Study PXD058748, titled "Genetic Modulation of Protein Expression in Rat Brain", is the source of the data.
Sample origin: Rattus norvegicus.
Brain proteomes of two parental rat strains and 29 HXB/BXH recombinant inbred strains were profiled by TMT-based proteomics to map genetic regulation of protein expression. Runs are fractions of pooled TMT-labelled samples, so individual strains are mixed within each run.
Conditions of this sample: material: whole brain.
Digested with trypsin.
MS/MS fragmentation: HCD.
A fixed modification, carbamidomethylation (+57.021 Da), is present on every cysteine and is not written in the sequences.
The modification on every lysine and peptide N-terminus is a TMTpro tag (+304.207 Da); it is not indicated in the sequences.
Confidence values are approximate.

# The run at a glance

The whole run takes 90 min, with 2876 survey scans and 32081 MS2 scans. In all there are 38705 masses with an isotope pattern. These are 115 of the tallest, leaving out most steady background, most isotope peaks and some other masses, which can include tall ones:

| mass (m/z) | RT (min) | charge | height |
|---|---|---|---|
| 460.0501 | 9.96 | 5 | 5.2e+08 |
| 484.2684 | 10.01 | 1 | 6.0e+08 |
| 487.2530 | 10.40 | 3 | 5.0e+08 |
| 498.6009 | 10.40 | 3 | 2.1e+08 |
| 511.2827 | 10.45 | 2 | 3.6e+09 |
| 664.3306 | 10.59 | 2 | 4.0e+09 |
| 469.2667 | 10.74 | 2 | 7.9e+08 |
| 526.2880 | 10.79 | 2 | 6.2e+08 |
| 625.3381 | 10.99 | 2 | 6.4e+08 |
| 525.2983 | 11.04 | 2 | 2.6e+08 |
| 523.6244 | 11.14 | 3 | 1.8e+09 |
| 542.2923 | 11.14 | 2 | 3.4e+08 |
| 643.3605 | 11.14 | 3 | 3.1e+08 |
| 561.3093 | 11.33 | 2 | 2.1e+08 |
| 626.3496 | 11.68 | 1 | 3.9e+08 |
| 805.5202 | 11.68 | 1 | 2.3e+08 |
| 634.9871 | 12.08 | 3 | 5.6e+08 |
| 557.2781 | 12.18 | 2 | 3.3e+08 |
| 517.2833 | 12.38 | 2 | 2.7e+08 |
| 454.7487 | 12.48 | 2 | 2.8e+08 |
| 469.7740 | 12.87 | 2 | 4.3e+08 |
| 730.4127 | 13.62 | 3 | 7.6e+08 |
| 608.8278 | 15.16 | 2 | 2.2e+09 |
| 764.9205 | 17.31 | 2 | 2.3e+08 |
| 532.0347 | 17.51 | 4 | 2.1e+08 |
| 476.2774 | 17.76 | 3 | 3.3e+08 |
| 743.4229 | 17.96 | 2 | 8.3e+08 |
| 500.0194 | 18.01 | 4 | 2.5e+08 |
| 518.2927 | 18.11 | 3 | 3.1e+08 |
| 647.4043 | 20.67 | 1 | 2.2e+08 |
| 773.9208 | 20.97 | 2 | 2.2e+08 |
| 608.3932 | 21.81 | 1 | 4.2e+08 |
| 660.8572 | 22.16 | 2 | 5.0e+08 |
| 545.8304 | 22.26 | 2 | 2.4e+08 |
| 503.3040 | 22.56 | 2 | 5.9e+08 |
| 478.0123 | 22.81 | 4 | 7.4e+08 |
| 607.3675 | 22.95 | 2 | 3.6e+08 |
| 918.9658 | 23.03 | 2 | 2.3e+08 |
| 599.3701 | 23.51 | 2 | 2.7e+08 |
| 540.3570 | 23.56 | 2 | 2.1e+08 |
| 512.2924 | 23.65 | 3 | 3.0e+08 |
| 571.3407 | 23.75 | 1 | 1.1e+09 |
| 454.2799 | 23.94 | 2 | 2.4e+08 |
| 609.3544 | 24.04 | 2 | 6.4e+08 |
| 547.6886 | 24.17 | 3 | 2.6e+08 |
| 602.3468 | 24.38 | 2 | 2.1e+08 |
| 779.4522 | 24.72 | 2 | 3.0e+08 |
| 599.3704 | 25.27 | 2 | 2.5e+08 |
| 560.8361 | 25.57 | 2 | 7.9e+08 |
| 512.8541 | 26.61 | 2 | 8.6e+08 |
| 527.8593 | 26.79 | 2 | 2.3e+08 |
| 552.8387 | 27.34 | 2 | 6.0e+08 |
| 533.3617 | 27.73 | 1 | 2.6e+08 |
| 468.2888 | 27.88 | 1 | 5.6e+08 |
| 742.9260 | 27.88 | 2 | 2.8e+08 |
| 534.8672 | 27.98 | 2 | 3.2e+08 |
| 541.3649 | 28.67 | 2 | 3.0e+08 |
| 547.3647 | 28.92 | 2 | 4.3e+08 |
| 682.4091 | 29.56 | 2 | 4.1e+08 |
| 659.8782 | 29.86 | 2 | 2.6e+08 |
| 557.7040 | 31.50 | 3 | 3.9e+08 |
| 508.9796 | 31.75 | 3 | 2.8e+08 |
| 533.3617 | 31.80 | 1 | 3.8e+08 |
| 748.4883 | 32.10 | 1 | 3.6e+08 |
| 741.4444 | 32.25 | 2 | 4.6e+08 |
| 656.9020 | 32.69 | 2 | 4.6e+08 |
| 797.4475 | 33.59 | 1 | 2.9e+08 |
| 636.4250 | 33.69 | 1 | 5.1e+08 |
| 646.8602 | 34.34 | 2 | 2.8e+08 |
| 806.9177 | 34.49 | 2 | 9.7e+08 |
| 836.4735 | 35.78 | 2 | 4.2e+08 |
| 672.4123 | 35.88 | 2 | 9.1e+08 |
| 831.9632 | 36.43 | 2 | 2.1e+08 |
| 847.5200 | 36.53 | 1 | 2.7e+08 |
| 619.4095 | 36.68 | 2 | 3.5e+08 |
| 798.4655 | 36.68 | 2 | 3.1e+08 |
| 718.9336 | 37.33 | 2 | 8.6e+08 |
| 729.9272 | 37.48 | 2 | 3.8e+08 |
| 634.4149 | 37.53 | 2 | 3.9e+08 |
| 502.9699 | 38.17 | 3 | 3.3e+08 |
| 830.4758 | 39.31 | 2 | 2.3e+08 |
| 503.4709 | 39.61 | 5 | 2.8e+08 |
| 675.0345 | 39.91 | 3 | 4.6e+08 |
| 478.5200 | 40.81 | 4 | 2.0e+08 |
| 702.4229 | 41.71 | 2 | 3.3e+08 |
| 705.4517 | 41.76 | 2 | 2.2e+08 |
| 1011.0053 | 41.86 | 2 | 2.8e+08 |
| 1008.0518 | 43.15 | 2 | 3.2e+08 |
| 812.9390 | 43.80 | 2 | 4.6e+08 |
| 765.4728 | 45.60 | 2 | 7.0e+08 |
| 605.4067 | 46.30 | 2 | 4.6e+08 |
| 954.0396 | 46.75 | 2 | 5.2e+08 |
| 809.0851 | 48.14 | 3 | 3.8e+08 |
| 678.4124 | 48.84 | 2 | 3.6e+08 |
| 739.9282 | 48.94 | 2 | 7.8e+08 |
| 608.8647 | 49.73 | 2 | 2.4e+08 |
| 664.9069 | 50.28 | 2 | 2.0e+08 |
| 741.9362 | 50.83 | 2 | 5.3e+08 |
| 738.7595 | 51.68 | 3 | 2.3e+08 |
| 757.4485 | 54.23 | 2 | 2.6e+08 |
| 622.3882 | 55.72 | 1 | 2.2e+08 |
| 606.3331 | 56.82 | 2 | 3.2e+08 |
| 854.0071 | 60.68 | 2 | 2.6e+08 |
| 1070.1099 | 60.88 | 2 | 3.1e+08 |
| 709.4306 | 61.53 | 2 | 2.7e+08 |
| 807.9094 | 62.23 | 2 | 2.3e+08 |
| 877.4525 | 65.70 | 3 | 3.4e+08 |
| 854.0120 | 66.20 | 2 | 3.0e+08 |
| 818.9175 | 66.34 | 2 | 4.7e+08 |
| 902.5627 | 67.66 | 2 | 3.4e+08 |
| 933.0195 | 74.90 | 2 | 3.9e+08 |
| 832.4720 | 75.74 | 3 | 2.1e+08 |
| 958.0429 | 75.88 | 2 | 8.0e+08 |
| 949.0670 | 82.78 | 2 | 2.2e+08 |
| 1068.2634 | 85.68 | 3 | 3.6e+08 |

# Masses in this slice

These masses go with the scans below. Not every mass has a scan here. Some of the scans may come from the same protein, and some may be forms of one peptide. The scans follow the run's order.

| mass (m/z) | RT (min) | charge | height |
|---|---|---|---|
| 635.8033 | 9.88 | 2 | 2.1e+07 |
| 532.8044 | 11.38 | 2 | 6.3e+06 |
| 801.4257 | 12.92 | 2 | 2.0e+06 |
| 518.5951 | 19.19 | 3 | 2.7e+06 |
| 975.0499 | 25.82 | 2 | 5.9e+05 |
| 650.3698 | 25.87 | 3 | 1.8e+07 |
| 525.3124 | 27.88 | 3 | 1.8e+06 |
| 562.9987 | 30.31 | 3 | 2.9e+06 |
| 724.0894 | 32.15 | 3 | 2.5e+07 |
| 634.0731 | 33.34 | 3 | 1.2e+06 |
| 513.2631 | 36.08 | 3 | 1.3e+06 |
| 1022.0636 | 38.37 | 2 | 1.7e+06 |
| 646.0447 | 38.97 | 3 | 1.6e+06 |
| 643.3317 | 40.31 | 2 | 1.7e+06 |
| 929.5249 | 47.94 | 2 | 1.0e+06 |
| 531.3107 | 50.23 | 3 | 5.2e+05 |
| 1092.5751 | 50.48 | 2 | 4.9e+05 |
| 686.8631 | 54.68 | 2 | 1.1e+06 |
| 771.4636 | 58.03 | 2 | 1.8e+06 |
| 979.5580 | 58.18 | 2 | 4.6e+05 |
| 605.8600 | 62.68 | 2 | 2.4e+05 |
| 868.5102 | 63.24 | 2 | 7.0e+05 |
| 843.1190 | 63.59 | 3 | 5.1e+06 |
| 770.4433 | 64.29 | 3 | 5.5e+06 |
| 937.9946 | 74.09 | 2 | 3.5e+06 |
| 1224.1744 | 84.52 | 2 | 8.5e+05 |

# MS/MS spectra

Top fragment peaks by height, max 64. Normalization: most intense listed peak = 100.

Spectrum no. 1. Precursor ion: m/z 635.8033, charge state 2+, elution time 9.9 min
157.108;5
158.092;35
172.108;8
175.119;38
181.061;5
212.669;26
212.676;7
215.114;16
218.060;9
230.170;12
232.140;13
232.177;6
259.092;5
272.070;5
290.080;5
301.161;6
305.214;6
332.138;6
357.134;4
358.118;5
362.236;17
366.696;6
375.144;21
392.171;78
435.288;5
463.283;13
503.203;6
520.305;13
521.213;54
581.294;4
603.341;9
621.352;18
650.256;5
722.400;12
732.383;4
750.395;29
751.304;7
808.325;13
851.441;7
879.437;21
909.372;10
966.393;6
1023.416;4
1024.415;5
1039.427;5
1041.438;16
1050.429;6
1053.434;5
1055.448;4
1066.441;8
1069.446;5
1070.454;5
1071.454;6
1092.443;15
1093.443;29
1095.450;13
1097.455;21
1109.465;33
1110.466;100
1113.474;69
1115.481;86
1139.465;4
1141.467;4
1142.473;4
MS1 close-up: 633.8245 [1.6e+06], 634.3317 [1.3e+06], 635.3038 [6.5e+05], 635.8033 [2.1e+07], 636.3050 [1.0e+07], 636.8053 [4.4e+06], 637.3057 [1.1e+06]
Matched peaks: y1 +R 175.119 | y2 +G 232.140 | y3 +C 392.171 | y4 +E 521.213 | y5 +E 650.256 | y6 +T 751.304 | y7 +G 808.325 | y8 +T 909.372 | b1 +G 362.236 | b2 +T 463.283 | b3 +G 520.305 | b4 +T 621.352 | b5 +E 750.395 | b6 +E 879.437 | y1-H2O 157.108 | y1-NH3 158.092 | y2-NH3 215.114 | y3-NH3 375.144 | y4-H2O 503.203 | b4-H2O 603.341 | b5-H2O 732.383 | a2 435.288 | a5 722.400 | a6 851.441 | int. CG 218.060 | int. EE 259.092 | int. EC-H2O 272.070 | int. EC 290.080 | whole tag 305.214
Candidate: GTGTEECGR
How sure: confident

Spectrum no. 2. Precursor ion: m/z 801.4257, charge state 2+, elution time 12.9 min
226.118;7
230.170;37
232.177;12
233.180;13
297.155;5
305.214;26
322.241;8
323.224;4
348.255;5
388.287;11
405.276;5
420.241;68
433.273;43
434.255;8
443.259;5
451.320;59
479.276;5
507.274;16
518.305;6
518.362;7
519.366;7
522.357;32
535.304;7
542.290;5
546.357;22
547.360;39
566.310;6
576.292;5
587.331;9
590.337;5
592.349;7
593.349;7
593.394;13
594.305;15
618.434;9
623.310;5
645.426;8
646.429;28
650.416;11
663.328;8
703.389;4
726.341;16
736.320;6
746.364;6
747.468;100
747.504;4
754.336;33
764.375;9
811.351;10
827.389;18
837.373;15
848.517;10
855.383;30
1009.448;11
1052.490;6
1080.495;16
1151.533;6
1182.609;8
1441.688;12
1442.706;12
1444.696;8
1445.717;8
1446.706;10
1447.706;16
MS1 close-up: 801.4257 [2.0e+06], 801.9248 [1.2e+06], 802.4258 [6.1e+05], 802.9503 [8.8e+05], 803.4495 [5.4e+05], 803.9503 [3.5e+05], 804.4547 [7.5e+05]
Matched peaks: y1 +K 451.320 | y2 +A 522.357 | y3 +A 593.394 | y4 +G 650.416 | y5 +P 747.468 | y6 +T 848.517 | y9 +SSC 1182.609 | b1 +D 420.241 | b2 +S 507.274 | b3 +S 594.305 | b4 +C 754.336 | b5 +T 855.383 | b8 +PGA 1080.495 | b9 +A 1151.533 | b3-H2O 576.292 | b4-H2O 736.320 | b5-H2O 837.373 | a2 479.276 | a3 566.310 | a4 726.341 | a5 827.389 | int. PGA 226.118 | int. PGAA 297.155 | whole tag 305.214
Candidate: DSSCTPGAAK
How sure: confident

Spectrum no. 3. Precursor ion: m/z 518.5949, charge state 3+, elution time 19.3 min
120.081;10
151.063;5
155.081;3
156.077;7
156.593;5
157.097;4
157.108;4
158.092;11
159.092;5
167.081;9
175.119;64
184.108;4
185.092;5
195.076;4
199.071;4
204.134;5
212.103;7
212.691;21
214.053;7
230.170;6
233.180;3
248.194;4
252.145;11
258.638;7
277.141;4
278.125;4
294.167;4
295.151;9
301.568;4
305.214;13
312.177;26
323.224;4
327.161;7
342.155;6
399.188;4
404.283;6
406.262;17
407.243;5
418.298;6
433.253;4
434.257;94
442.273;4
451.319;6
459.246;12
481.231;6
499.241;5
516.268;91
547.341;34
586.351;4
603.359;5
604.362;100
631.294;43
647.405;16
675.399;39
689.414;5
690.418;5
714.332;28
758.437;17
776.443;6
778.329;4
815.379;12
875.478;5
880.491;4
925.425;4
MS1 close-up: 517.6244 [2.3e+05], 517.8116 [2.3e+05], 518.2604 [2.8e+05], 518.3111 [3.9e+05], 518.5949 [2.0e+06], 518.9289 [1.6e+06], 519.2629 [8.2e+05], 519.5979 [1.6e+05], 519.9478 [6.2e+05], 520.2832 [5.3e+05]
Matched peaks: y1 +R 175.119 | y2 +H 312.177 | y2++ 156.593 | y3 +F 459.246 | y4 +G 516.268 | y4++ 258.638 | y5 +D 631.294 | y6 +M[+15.9949] 778.329 | b1 +E 434.257 | b2 +L 547.341 | b3 +G 604.362 | b4 +A 675.399 | b5 +T 776.443 | y1-H2O 157.108 | y1-NH3 158.092 | y2-H2O 294.167 | y2-NH3 295.151 | y4-NH3 499.241 | y6-CH4SO 714.332 | y7-CH4SO 815.379 | b3-H2O 586.351 | b5-H2O 758.437 | a1 406.262 | a4 647.405 | int. GFH 342.155 | imm(F) 120.081 | whole tag 305.214
Candidate: ELGATM[+15.9949]DGFHR
How sure: confident

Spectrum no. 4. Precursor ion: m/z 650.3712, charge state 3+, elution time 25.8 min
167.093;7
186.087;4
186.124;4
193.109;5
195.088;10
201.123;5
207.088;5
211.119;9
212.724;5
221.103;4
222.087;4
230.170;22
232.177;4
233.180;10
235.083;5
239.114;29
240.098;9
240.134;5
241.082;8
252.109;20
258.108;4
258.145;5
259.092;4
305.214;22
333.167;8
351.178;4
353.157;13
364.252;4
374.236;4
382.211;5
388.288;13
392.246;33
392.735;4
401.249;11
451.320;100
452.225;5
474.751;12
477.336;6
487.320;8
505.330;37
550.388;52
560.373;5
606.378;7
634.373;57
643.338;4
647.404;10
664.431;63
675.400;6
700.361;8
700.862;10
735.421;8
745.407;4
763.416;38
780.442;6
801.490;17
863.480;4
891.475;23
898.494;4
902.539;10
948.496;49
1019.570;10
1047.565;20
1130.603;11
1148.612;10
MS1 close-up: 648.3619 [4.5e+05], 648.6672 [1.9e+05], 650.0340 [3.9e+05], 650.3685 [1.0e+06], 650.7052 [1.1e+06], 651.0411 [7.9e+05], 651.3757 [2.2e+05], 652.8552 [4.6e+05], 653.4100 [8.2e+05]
Matched peaks: y1 +K 451.320 | y2 +V 550.388 | y3 +N 664.431 | y4 +H 801.490 | y4++ 401.249 | y5 +T 902.539 | b1 +S 392.246 | b2 +L 505.330 | b3 +E 634.373 | b4 +E 763.416 | b5 +Q 891.475 | b6 +G 948.496 | b7 +V 1047.565 | b8 +T 1148.612 | b9++ +H 643.338 | b10++ +N 700.361 | y3-NH3 647.404 | y4-NH3++ 392.735 | b2-H2O 487.320 | b4-H2O 745.407 | b8-H2O 1130.603 | a1 364.252 | a2 477.336 | a3 606.378 | a4 735.421 | a5 863.480 | a7 1019.570 | int. QG 186.087 | int. VT 201.123 | int. TH-CO 211.119 | int. TH-H2O 221.103 | int. TH 239.114 | int. EQ-H2O 240.098 | int. GVT-H2O 240.134 | int. EE-H2O 241.082 | int. HN 252.109 | int. EQ 258.108 | int. GVT 258.145 | int. EE 259.092 | int. HNV 351.178 | int. THN 353.157 | int. VTHN 452.225 | whole tag 305.214 | b10++ 13C 700.862
Candidate: SLEEQGVTHNVK
How sure: confident

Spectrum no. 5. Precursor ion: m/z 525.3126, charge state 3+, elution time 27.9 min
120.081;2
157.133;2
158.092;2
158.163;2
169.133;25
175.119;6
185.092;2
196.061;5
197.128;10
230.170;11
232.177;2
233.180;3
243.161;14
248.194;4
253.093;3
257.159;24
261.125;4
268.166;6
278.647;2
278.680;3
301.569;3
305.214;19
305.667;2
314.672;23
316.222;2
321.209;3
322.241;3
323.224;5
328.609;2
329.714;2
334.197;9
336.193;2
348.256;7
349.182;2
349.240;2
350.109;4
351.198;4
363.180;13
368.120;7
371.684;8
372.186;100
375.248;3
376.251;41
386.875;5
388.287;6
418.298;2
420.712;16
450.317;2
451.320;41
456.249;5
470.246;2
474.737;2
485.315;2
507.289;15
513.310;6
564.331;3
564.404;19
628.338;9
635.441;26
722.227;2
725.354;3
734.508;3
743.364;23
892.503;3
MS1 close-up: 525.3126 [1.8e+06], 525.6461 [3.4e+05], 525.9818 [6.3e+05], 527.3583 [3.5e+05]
Matched peaks: y1 +K 451.320 | y2 +L 564.404 | y3 +A 635.441 | y4 +V 734.508 | b1 +A 376.251 | b2 +H 513.310 | b2++ 257.159 | b3 +D 628.338 | b3++ 314.672 | b4 +D 743.364 | b4++ 372.186 | b5++ +P 420.712 | b6++ +V 470.246 | b3-H2O++ 305.667 | b4-H2O 725.354 | b4-H2O++ 363.180 | a1 348.256 | a2 485.315 | int. PV-CO 169.133 | int. PV 197.128 | int. HD 253.093 | int. PVA 268.166 | int. HDD 368.120 | whole tag 305.214
Candidate: AHDDPVALK
How sure: confident

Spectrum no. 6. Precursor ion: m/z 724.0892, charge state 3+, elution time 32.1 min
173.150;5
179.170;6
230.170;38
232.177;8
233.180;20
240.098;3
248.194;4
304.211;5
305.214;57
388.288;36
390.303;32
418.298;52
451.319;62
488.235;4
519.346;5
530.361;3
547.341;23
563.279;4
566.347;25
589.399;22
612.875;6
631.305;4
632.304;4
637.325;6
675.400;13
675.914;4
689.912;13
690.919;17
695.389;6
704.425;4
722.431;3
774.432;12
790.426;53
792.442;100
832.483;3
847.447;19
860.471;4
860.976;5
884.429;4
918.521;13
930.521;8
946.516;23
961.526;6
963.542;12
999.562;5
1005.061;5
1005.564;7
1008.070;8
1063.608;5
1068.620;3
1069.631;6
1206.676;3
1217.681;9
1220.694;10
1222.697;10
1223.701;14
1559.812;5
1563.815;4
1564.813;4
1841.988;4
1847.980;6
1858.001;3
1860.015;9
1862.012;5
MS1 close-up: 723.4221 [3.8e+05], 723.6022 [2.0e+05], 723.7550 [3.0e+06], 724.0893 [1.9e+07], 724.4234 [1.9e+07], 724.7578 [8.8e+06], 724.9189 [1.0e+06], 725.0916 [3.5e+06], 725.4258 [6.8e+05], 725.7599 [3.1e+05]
Matched peaks: y1 +K 451.319 | y2 +D 566.347 | y3 +E 695.389 | y4 +P 792.442 | y5++ +K 612.875 | y7++ +GV 690.919 | b1 +I 418.298 | b2 +E 547.341 | b3 +Q 675.400 | b4 +D 790.426 | b5 +G 847.447 | b6 +V 946.516 | b7++ +K 689.912 | b10++ +PED 860.471 | y4-H2O 774.432 | a1 390.303 | a2 519.346 | a6 918.521 | int. KP 530.361 | int. GVK 589.399 | int. DGVK 704.425 | whole tag 305.214 | b10++ 13C 860.976
Candidate: IEQDGVKPEDK
How sure: confident

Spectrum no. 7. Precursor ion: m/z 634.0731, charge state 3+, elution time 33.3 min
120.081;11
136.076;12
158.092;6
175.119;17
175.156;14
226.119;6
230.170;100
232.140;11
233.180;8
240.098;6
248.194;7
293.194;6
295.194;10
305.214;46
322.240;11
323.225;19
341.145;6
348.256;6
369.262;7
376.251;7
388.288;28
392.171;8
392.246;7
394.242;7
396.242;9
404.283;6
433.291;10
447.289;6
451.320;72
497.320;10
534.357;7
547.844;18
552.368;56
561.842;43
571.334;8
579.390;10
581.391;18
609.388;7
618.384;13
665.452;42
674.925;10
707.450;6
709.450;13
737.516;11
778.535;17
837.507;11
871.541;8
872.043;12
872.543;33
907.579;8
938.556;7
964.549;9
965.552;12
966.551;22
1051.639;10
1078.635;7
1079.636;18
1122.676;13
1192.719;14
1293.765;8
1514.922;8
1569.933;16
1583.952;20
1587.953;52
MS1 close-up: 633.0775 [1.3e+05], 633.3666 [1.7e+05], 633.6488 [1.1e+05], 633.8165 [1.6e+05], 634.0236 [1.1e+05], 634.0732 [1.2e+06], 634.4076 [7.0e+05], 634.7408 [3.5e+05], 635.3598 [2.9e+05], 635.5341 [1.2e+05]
Matched peaks: y1 +K 451.320 | y2 +T 552.368 | y3 +L 665.452 | y4 +I 778.535 | y5 +E 907.579 | b1 +K 737.516 | b1++ 369.262 | b2++ +Q 433.291 | b3++ +Q 497.320 | b4 +E 1122.676 | b4++ 561.842 | b5++ +I 618.384 | b6++ +L 674.925 | y2-H2O 534.357 | whole tag 305.214
Candidate: KQQEILTK
How sure: confident

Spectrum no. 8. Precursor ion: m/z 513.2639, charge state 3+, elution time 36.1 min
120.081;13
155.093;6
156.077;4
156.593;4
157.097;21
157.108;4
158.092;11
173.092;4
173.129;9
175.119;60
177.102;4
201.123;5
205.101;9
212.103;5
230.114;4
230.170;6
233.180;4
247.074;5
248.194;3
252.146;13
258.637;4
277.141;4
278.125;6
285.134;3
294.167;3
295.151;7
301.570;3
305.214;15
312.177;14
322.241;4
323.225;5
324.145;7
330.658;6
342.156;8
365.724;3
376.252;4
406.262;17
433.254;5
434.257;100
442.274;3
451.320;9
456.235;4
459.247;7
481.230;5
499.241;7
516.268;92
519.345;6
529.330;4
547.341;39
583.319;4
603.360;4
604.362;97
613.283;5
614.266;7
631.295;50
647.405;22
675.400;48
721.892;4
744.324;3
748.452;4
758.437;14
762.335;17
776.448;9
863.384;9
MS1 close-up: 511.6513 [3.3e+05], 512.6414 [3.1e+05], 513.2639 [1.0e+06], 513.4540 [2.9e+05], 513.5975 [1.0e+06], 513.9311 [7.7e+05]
Relative to scan 3, the neutral mass is about 15.99 Da lighter. The peaks in common include scan 3's b5, y1, y2, y2++, y3, y4, y4++ and y5. Shifted by that mass: that scan's y6 to 762.335.
Matched peaks: y1 +R 175.119 | y2 +H 312.177 | y2++ 156.593 | y3 +F 459.247 | y4 +G 516.268 | y4++ 258.637 | y5 +D 631.295 | y6 +M 762.335 | y7 +T 863.384 | b1 +E 434.257 | b2 +L 547.341 | b3 +G 604.362 | b4 +A 675.400 | b5 +T 776.448 | y1-H2O 157.108 | y1-NH3 158.092 | y2-H2O 294.167 | y2-NH3 295.151 | y4-NH3 499.241 | y5-H2O 613.283 | y5-NH3 614.266 | y6-H2O 744.324 | b2-H2O 529.330 | b5-H2O 758.437 | a1 406.262 | a2 519.345 | a4 647.405 | a5 748.452 | int. AT 173.092 | int. GAT-H2O 212.103 | int. GAT 230.114 | int. MD 247.074 | int. FH 285.134 | int. GFH 342.156 | imm(F) 120.081 | whole tag 305.214
Candidate: ELGATMDGFHR
How sure: confident

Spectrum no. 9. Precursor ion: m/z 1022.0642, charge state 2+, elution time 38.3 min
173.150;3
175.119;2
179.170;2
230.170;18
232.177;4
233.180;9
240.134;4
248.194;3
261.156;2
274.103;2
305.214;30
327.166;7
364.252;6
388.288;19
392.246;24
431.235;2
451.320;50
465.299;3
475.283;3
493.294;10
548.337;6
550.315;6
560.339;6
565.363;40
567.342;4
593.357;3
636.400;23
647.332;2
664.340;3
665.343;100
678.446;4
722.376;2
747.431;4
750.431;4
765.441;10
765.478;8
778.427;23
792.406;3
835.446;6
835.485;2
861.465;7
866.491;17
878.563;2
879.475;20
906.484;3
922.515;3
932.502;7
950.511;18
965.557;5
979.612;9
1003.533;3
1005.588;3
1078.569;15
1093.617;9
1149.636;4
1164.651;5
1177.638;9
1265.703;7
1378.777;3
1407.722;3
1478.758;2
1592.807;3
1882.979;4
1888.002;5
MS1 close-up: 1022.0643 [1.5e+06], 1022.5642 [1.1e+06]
Matched peaks: y1 +K 451.320 | y2 +N 565.363 | y3 +A 636.400 | y4 +E 765.441 | y5 +T 866.491 | y6 +V 965.557 | y8 +AG 1093.617 | y9 +A 1164.651 | y10 +T 1265.703 | y11 +I 1378.777 | b1 +S 392.246 | b2 +T 493.294 | b3 +G 550.315 | b4 +D 665.343 | b5 +I 778.427 | b6 +T 879.475 | b7 +A 950.511 | b9 +AG 1078.569 | b10 +V 1177.638 | b12 +TE 1407.722 | b13 +A 1478.758 | b14 +N 1592.807 | y2-NH3 548.337 | y4-H2O 747.431 | b2-H2O 475.283 | b4-H2O 647.332 | b6-H2O 861.465 | b7-H2O 932.502 | b8-H2O 1003.533 | a1 364.252 | a2 465.299 | a5 750.431 | a7 922.515 | a10 1149.636 | int. TGD 274.103 | whole tag 305.214
Candidate: STGDITAAGVTEANK
How sure: confident

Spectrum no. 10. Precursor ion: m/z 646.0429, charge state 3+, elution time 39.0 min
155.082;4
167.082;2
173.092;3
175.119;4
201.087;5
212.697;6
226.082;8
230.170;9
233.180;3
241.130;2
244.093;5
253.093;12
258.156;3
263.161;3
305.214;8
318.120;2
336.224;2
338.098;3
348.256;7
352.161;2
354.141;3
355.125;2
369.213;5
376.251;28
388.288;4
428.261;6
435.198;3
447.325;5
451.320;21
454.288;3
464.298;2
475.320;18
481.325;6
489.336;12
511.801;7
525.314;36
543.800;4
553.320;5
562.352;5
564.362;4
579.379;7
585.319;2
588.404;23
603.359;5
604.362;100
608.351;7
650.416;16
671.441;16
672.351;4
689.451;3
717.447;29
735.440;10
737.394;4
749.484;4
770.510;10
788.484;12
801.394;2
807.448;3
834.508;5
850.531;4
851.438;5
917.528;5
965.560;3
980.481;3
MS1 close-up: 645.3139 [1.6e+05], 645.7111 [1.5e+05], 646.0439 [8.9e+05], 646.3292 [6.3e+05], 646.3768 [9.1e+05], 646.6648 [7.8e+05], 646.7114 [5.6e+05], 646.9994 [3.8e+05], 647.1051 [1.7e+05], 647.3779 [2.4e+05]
Matched peaks: y1 +K 451.320 | y2 +Q 579.379 | y3 +A 650.416 | y4 +V 749.484 | y5 +T 850.531 | y6 +D 965.560 | b1 +A 376.251 | b2 +V 475.320 | b3 +L 588.404 | b4 +M[+15.9949] 735.440 | b5 +V 834.508 | b7++ +HD 543.800 | y2-NH3 562.352 | b4-CH4SO 671.441 | b5-CH4SO 770.510 | b8-H2O++ 585.319 | a1 348.256 | a2 447.325 | int. VHD 352.161 | int. HDT 354.141 | whole tag 305.214
Candidate: AVLM[+15.9949]VHDTVAQK
How sure: confident

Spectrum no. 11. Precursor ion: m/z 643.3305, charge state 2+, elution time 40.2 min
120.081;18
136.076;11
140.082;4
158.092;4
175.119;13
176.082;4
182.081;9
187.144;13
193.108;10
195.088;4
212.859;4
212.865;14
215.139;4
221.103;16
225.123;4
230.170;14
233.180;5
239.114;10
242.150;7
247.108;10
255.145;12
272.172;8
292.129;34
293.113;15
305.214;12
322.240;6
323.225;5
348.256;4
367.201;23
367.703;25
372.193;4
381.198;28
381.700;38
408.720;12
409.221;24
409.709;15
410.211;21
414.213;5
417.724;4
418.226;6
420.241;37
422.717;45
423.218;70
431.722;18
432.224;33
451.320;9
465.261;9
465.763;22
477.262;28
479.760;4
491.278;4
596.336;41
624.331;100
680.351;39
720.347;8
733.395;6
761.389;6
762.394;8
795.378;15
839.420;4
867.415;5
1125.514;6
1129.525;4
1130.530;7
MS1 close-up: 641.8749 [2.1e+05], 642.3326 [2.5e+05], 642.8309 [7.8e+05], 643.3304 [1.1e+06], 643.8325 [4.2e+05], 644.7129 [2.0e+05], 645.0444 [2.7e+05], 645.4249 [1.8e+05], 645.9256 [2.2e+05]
Matched peaks: y1 +R 175.119 | y2 +P 272.172 | y6 680.351 | y7 +D 795.378 | b2 +AD 491.278 | b5 +DGG 720.347 | b6 +F 867.415 | y1-NH3 158.092 | y2-NH3 255.145 | a1 348.256 | a6 839.420 | imm(F) 120.081 | whole tag 305.214
Candidate: ADDGGFFPR
How sure: fairly confident

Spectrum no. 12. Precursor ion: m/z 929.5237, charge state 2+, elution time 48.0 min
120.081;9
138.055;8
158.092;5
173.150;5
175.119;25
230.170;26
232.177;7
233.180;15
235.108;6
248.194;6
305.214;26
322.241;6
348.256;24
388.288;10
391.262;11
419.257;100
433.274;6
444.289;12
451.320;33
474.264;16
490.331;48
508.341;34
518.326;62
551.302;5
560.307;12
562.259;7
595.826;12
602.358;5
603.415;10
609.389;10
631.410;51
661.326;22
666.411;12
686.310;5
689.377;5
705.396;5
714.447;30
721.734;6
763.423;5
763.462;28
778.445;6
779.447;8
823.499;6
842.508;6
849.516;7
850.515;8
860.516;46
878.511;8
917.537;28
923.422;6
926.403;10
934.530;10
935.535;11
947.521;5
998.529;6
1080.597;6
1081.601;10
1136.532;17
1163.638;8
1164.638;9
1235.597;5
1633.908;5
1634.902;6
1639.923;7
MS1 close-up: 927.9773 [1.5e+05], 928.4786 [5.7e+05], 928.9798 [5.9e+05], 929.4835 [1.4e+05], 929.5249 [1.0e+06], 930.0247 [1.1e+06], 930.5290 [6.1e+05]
Matched peaks: y1 +K 451.320 | y2 +G 508.341 | y3 +T 609.389 | y4 +G 666.411 | y5 +P 763.462 | y6 +P 860.516 | y7 +G 917.537 | y8 +Y 1080.597 | b1 +N 419.257 | b2 +V 518.326 | b3 +L 631.410 | b4 +M[+15.9949] 778.445 | b6 +YG 998.529 | y6-H2O 842.508 | y9-CH4SO 1163.638 | b4-CH4SO 714.447 | b6-CH4SO 934.530 | a1 391.262 | a2 490.331 | a3 603.415 | whole tag 305.214 | b6-CH4SO 13C 935.535 | y9-CH4SO 13C 1164.638
Candidate: NVLM[+15.9949]YGPPGTGK
How sure: confident

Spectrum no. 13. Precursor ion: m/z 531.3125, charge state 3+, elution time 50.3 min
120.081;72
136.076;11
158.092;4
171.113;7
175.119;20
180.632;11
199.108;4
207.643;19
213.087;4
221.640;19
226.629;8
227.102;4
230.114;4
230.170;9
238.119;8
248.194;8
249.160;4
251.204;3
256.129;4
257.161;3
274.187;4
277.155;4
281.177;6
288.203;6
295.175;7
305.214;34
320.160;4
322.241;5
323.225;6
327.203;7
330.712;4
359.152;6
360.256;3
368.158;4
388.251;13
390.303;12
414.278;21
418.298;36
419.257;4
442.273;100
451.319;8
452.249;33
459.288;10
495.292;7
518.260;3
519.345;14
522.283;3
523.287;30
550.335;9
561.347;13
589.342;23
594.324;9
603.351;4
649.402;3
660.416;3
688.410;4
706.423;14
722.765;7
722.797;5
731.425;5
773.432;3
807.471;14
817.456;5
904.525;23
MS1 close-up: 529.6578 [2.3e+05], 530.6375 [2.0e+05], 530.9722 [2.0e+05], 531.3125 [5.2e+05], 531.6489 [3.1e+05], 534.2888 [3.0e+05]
Matched peaks: y1 +R 175.119 | y2 +V 274.187 | y4 +YI 550.335 | y5 +V 649.402 | y6 +G 706.423 | y7 +T 807.471 | y8 +P 904.525 | b1 +H 442.273 | b1++ 221.640 | b2 +F 589.342 | b2++ 295.175 | b3 +V 688.410 | y1-NH3 158.092 | y2-NH3 257.161 | b8-H2O++ 594.324 | a1 414.278 | a2 561.347 | a3 660.416 | int. PT-CO 171.113 | int. PT 199.108 | int. PTG-H2O 238.119 | int. YI-CO 249.160 | int. PTG 256.129 | int. YI 277.155 | int. GVY 320.160 | int. PTGVY 518.260 | imm(F) 120.081 | imm(Y) 136.076 | whole tag 305.214
Candidate: HFVPTGVYIVR
How sure: confident

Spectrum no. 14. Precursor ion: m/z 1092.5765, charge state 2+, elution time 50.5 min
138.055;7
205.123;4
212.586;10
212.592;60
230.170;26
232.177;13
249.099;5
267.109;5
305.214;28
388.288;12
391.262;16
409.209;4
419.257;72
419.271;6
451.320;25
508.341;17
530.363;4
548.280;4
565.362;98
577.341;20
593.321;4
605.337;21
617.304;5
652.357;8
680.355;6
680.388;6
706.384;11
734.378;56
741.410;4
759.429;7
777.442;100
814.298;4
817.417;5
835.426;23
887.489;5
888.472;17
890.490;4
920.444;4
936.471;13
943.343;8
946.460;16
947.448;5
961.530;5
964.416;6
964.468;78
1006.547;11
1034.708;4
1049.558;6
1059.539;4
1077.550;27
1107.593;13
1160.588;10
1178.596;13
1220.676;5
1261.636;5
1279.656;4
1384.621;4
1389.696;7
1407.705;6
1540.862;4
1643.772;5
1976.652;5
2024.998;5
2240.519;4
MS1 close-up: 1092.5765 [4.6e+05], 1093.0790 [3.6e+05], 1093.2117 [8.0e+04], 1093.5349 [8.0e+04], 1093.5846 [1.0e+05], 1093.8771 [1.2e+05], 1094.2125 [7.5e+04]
Matched peaks: y1 +K 451.320 | y2 +G 508.341 | y3 +G 565.362 | y4 +D 680.388 | y5 +P 777.442 | y7 +TQ 1006.547 | y8 +T 1107.593 | y9 +I 1220.676 | b1 +N 419.257 | b2 +W 605.337 | b3 +E 734.378 | b4 +T 835.426 | b5 +E 964.468 | b6 +I 1077.550 | b7 +T 1178.596 | b8 +T 1279.656 | b9 +Q 1407.705 | y5-H2O 759.429 | y6-H2O 887.489 | y6-NH3 888.472 | b4-H2O 817.417 | b5-H2O 946.460 | b5-NH3 947.448 | b6-H2O 1059.539 | b7-H2O 1160.588 | b8-H2O 1261.636 | b9-H2O 1389.696 | a1 391.262 | a2 577.341 | a3 706.384 | a5 936.471 | a6 1049.558 | whole tag 305.214
Candidate: NWETEITTQPDGGK
How sure: confident

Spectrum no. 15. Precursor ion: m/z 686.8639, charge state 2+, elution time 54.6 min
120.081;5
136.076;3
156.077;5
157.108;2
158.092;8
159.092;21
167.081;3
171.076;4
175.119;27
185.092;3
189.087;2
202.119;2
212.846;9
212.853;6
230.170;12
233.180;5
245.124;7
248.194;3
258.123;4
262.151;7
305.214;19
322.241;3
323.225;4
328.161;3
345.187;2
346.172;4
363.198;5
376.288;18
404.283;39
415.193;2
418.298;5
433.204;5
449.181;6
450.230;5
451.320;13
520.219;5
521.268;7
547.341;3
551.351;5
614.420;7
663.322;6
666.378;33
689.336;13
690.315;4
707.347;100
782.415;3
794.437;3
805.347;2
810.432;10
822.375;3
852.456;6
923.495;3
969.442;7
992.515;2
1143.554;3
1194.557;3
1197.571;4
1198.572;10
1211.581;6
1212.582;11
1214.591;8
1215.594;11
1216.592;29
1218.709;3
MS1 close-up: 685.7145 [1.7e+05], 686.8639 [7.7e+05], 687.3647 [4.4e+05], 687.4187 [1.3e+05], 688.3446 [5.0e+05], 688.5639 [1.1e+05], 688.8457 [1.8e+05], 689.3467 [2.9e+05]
Matched peaks: y1 +R 175.119 | y2 +S 262.151 | y3 +T 363.198 | y4 +S 450.230 | y5 +A 521.268 | y6 +W 707.347 | y7 +D 822.375 | y8 +F 969.442 | b1 +V 404.283 | b2 +F 551.351 | b3 +D 666.378 | b4 +W 852.456 | b5 +A 923.495 | y1-H2O 157.108 | y1-NH3 158.092 | y2-NH3 245.124 | y3-H2O 345.187 | y3-NH3 346.172 | y4-NH3 433.204 | y6-H2O 689.336 | y6-NH3 690.315 | y7-NH3 805.347 | b6-H2O 992.515 | a1 376.288 | int. ST-H2O 171.076 | int. ST 189.087 | int. WA 258.123 | int. FDW 449.181 | int. FDWA 520.219 | imm(F) 120.081 | imm(W) 159.092 | whole tag 305.214
Candidate: VFDWASTSR
How sure: confident

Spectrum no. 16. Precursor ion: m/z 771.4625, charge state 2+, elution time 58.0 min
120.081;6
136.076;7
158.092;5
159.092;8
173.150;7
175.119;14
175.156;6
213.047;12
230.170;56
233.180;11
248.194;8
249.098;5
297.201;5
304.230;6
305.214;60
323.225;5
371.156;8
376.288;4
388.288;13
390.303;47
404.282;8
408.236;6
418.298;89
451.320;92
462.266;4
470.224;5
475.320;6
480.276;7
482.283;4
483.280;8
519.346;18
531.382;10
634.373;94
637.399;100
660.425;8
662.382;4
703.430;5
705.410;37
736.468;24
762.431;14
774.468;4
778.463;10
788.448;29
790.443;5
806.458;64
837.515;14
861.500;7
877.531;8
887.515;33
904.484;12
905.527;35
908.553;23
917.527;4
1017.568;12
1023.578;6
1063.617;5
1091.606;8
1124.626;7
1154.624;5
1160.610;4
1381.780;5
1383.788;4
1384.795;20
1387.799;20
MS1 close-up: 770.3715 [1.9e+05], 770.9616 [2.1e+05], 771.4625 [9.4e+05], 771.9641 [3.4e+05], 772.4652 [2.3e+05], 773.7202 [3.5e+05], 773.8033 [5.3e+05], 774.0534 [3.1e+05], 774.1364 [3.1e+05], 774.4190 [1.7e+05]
Matched peaks: y1 +K 451.320 | y2 +W 637.399 | y3 +V 736.468 | y4 +T 837.515 | y5 +A 908.553 | y6 +D 1023.578 | y7 +T 1124.626 | b1 +L 418.298 | b2 +T 519.346 | b3 +D 634.373 | b4 +A 705.410 | b5 +T 806.458 | b6 +V 905.527 | b7 +W 1091.606 | b5-H2O 788.448 | b6-H2O 887.515 | a1 390.303 | a5 778.463 | a6 877.531 | a7 1063.617 | imm(W) 159.092 | whole tag 305.214
Candidate: LTDATVWK
How sure: confident

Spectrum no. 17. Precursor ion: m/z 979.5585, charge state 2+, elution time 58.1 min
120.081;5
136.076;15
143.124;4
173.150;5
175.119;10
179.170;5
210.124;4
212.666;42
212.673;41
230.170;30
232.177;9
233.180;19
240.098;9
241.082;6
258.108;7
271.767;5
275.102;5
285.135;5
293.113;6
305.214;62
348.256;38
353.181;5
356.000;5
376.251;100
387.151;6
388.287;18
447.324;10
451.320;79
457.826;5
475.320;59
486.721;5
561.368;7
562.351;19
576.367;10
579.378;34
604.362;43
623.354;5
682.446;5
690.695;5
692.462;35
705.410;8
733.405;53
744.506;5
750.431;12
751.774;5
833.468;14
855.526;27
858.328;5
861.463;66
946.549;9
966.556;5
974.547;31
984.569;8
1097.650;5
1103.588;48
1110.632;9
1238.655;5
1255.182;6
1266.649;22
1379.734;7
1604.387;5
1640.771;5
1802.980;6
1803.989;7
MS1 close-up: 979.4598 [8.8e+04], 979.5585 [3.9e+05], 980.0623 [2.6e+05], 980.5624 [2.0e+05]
Matched peaks: y1 +K 451.320 | y2 +Q 579.378 | y3 +L 692.462 | y4 +Y 855.526 | y5 +E 984.569 | y6 +I 1097.650 | b1 +A 376.251 | b2 +V 475.320 | b3 +E 604.362 | b4 +E 733.405 | b5 +Q 861.463 | b6 +I 974.547 | b7 +E 1103.588 | b8 +Y 1266.649 | b9 +L 1379.734 | y2-H2O 561.368 | y2-NH3 562.351 | y5-H2O 966.556 | a1 348.256 | a2 447.324 | a3 576.367 | a4 705.410 | a5 833.468 | a6 946.549 | a8 1238.655 | int. EQ-H2O 240.098 | int. EQ 258.108 | int. EY-H2O 275.102 | int. EY 293.113 | int. EEQ 387.151 | imm(Y) 136.076 | whole tag 305.214
Candidate: AVEEQIEYLQK
How sure: confident

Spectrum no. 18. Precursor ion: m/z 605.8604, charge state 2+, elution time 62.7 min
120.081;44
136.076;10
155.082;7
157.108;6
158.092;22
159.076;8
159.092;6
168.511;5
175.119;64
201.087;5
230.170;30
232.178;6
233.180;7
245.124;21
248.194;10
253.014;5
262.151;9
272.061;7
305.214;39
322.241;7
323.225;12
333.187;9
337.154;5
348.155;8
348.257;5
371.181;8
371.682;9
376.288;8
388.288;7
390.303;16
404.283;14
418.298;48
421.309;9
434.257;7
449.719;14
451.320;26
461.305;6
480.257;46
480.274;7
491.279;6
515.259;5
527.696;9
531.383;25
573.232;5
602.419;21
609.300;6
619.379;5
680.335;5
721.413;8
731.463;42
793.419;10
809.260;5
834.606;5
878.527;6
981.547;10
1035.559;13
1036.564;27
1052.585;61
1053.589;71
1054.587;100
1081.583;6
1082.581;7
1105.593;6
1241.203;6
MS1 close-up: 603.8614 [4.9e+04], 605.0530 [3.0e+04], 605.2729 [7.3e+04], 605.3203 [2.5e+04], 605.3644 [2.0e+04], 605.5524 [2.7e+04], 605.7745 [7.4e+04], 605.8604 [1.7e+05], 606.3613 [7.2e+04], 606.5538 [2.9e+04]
Matched peaks: y1 +R 175.119 | y2 +S 262.151 | y3 +A 333.187 | y4 +F 480.257 | y5 +E 609.300 | y6 +A 680.335 | y7 +L 793.419 | b1 +L 418.298 | b2 +L 531.383 | b3 +A 602.419 | b4 +E 731.463 | b5 +F 878.527 | y1-H2O 157.108 | y1-NH3 158.092 | y2-NH3 245.124 | a1 390.303 | int. AEF 348.155 | imm(F) 120.081 | whole tag 305.214
Candidate: LLAEFASR
How sure: confident

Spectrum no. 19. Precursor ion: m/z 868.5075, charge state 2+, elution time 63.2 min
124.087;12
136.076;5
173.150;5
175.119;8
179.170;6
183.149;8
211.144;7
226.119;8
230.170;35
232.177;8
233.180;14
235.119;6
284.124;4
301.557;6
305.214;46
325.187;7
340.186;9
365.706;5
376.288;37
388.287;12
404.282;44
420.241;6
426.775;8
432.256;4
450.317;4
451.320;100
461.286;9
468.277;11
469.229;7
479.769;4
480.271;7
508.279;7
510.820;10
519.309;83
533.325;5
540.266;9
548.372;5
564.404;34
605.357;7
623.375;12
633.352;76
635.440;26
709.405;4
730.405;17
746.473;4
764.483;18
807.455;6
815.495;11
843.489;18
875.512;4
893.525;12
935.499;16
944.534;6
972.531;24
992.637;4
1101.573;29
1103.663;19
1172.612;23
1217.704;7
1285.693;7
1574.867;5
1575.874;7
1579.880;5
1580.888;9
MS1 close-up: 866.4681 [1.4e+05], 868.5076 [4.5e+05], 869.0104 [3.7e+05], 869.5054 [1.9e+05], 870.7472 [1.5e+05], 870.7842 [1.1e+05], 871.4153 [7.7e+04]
Matched peaks: y1 +K 451.320 | y2 +I 564.404 | y3 +A 635.440 | y4 +E 764.483 | y5 +E 893.525 | y7 +PL 1103.663 | y8 +N 1217.704 | b1 +V 404.282 | b2 +D 519.309 | b3 +N 633.352 | b4 +P 730.405 | b5 +L 843.489 | b6 +E 972.531 | b7 +E 1101.573 | b8 +A 1172.612 | b9 +I 1285.693 | y4-H2O 746.473 | y5-H2O 875.512 | a1 376.288 | a3 605.357 | a5 815.495 | a6 944.534 | int. PL-CO 183.149 | int. PL 211.144 | int. NPL 325.187 | int. PLE 340.186 | int. PLEE 469.229 | int. PLEEA 540.266 | whole tag 305.214
Candidate: VDNPLEEAIK
How sure: confident

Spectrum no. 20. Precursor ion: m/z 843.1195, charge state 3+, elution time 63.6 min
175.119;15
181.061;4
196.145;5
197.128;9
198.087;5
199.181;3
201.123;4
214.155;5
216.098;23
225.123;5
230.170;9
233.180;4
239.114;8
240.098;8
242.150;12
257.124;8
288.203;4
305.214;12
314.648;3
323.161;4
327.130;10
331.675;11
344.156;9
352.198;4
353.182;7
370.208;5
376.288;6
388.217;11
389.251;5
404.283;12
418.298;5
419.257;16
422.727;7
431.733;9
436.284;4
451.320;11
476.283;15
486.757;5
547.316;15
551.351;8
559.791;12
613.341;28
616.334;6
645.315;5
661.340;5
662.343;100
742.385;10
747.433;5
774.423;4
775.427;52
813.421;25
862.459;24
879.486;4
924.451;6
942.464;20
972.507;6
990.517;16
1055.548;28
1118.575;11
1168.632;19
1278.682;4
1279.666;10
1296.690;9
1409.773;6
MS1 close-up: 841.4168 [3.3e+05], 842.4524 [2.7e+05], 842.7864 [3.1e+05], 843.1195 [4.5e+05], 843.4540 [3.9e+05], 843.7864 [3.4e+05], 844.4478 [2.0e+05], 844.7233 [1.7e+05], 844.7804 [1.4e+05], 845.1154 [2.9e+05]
Matched peaks: y1 +R 175.119 | y2 +L 288.203 | y3 +T 389.251 | y4 +S 476.283 | y5 +H 613.341 | y6 +E 742.385 | y7 +A 813.421 | y8 +E 942.464 | y9 +L 1055.548 | y10 +L 1168.632 | y11 +Q 1296.690 | y12 +L 1409.773 | b1 +N 419.257 | b2 +Q 547.316 | b3 +D 662.343 | b4 +L 775.427 | b5 +S 862.459 | b6 +Q 990.517 | b7 +Q 1118.575 | y8-H2O 924.451 | y11-H2O 1278.682 | y11-NH3 1279.666 | b3-NH3 645.315 | b6-H2O 972.507 | a4 747.433 | int. SQ-H2O 198.087 | int. LS 201.123 | int. QL-CO 214.155 | int. SQ 216.098 | int. QL 242.150 | int. QQ 257.124 | int. SQQ 344.156 | int. QQL 370.208 | whole tag 305.214
Candidate: NQDLSQQLQLLEAEHSTLR
How sure: confident

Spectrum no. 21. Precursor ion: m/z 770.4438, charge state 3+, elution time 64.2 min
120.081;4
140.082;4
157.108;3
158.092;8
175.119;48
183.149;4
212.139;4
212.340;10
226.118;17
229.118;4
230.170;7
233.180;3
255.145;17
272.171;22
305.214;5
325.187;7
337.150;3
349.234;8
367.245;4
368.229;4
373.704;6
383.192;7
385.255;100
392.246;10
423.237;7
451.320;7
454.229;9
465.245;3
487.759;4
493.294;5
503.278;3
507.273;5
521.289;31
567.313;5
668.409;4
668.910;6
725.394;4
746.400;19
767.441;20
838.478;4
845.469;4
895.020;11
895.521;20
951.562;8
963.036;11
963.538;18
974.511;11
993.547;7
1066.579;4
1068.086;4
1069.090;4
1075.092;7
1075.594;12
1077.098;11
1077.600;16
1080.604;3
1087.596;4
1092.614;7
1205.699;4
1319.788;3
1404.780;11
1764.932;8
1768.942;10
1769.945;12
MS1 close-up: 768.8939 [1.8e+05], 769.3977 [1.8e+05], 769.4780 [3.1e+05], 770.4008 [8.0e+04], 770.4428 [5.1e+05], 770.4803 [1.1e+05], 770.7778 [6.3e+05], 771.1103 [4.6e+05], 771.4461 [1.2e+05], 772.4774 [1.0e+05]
Matched peaks: y1 +R 175.119 | y2 +P 272.171 | y3 +I 385.255 | y7 767.441 | y12++ 668.409 | y16++ 895.020 | b1 +S 392.246 | b2 +E 521.289 | b4 +PQ 746.400 | b5 +V 845.469 | b6 +E 974.511 | b7 +I 1087.596 | b15++ 963.036 | y1-H2O 157.108 | y1-NH3 158.092 | y2-NH3 255.145 | y3-H2O 367.245 | y3-NH3 368.229 | y9-NH3 993.547 | y10-NH3 1092.614 | y11-NH3 1205.699 | b2-H2O 503.278 | a2 493.294 | int. PQ 226.118 | int. VE 229.118 | int. PQV 325.187 | int. PIGD 383.192 | int. EPQV 454.229 | int. PQVEI 567.313 | whole tag 305.214 | y12++ 13C 668.910 | y16++ 13C 895.521 | b15++ 13C 963.538
Candidate: SEPQVEIIVSRPIGDIPR
How sure: confident

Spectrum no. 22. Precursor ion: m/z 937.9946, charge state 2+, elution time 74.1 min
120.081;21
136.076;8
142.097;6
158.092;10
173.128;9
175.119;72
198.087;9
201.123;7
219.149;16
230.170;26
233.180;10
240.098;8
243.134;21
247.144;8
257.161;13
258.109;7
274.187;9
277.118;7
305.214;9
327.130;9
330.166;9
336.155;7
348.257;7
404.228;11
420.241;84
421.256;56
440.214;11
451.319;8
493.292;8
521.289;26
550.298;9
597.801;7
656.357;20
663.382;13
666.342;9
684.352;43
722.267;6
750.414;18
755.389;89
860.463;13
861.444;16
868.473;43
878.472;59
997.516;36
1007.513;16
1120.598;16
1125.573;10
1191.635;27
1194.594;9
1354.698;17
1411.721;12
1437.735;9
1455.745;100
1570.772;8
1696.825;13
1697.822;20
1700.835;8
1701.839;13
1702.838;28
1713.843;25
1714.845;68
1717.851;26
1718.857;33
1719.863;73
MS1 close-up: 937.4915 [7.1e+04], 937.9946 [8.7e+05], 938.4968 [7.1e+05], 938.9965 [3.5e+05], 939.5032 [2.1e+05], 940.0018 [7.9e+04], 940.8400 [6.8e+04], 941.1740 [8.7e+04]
Matched peaks: y1 +R 175.119 | y2 +V 274.187 | y3 +F 421.256 | y4 +E 550.298 | y5 +L 663.382 | y6 +S 750.414 | y7 +Q 878.472 | y8 +E 1007.513 | y9 +L 1120.598 | y10 +A 1191.635 | y11 +Y 1354.698 | y12 +T 1455.745 | b1 +D 420.241 | b2 +T 521.289 | b3 +Y 684.352 | b4 +A 755.389 | b5 +L 868.473 | b6 +E 997.516 | b7 +Q 1125.573 | y1-NH3 158.092 | y2-NH3 257.161 | y3-NH3 404.228 | y7-H2O 860.463 | y7-NH3 861.444 | b3-H2O 666.342 | b8-H2O 1194.594 | a2 493.292 | a3 656.357 | int. SL-CO 173.128 | int. SL 201.123 | int. FV-CO 219.149 | int. EQ-H2O 240.098 | int. LE 243.134 | int. FV 247.144 | int. EQ 258.109 | int. EF 277.118 | int. SLE 330.166 | int. TYA 336.155 | imm(F) 120.081 | imm(Y) 136.076 | whole tag 305.214
Candidate: DTYALEQSLEFVR
How sure: confident

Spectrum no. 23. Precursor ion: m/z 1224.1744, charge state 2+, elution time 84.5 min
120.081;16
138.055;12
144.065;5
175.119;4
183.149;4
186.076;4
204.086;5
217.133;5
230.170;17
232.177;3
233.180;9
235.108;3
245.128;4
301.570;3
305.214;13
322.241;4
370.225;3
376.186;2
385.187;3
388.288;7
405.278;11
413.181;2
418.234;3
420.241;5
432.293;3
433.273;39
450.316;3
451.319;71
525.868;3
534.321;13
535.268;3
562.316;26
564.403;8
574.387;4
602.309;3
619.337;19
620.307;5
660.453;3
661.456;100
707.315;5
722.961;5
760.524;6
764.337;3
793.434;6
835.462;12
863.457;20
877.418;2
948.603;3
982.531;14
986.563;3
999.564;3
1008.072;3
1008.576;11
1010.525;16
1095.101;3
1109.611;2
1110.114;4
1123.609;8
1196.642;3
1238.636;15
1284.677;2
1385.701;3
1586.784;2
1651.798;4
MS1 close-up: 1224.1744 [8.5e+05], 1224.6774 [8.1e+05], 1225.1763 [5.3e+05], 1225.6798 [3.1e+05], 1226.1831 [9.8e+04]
Matched peaks: y1 +K 451.319 | y2 +I 564.403 | y3 +P 661.456 | y4 +V 760.524 | y6 +ST 948.603 | b1 +Q 433.273 | b2 +E 562.316 | b3 +G 619.337 | b5 +PF 863.457 | b6 +F 1010.525 | b7 +L 1123.609 | b8 +D 1238.636 | b9 +F 1385.701 | b11 +NS 1586.784 | b3-NH3 602.309 | a1 405.278 | a2 534.321 | a5 835.462 | a6 982.531 | int. PF-CO 217.133 | int. PF 245.128 | int. FLD 376.186 | int. PFFLD 620.307 | imm(F) 120.081 | whole tag 305.214
Candidate: QEGPFFLDFNSTVPIK
How sure: confident

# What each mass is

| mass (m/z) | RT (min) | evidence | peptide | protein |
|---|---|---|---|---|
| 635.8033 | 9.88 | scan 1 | GTGTEECGR | Grm3 |
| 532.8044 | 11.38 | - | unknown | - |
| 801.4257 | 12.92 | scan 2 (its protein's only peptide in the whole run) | DSSCTPGAAK | Hcn2 (rests on one peptide) |
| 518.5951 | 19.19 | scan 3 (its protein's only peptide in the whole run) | ELGATM[+15.9949]DGFHR | Washc5 (rests on one peptide) |
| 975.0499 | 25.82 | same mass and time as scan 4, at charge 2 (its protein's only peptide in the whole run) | SLEEQGVTHNVK | Nub1 (rests on one peptide) |
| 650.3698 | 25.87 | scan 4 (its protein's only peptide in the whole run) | SLEEQGVTHNVK | Nub1 (rests on one peptide) |
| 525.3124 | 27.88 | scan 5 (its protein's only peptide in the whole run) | AHDDPVALK | Ndst1 (rests on one peptide) |
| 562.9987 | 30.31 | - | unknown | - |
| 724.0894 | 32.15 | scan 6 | IEQDGVKPEDK | Gap43 |
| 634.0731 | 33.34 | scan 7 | KQQEILTK | Rims1 (or a close relative) |
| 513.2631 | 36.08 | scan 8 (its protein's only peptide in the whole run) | ELGATMDGFHR | Washc5 (rests on one peptide) |
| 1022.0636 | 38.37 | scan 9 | STGDITAAGVTEANK | Tjp2 |
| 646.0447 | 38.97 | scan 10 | AVLM[+15.9949]VHDTVAQK | Mpp3 |
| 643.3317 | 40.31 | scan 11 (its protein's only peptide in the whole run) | ADDGGFFPR | Tm9sf1 (rests on one peptide) |
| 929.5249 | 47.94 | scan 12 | NVLM[+15.9949]YGPPGTGK | Atad3a |
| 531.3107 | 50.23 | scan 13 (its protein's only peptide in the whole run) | HFVPTGVYIVR | Cmtr1 (rests on one peptide) |
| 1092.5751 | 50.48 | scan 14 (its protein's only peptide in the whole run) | NWETEITTQPDGGK | Exosc7 (rests on one peptide) |
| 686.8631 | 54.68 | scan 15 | VFDWASTSR | Atad3a |
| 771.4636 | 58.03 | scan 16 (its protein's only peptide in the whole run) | LTDATVWK | Slc6a5 (rests on one peptide) |
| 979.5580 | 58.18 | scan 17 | AVEEQIEYLQK | Rnf20 |
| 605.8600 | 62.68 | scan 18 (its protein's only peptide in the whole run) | LLAEFASR | Ubr3 (rests on one peptide) |
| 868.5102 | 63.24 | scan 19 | VDNPLEEAIK | a variant or close relative of Naa15 |
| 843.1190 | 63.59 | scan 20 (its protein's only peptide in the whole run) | NQDLSQQLQLLEAEHSTLR | Golgb1 (rests on one peptide) |
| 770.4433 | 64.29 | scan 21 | SEPQVEIIVSRPIGDIPR | Rims1 |
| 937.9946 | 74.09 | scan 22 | DTYALEQSLEFVR | Grm3 |
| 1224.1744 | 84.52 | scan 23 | QEGPFFLDFNSTVPIK | Capn7 |

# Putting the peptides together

- Scans 1 and 22: 2 peptides of Metabotropic glutamate receptor 3 (Grm3, P31422). These scans cover residues 51-59 and 102-114 of its 879 residues.
- Scans 7 and 21: 2 peptides of Regulating synaptic membrane exocytosis protein 1 (Rims1, Q9JIR4). These scans cover residues 190-197 and 695-712 of its 1615 residues. 1 of the peptides could also come from a close relative.
- Scans 12 and 15: 2 peptides of ATPase family AAA domain-containing protein 3A (Atad3a, Q3KRE0). These scans cover residues 346-357 and 394-402 of its 591 residues.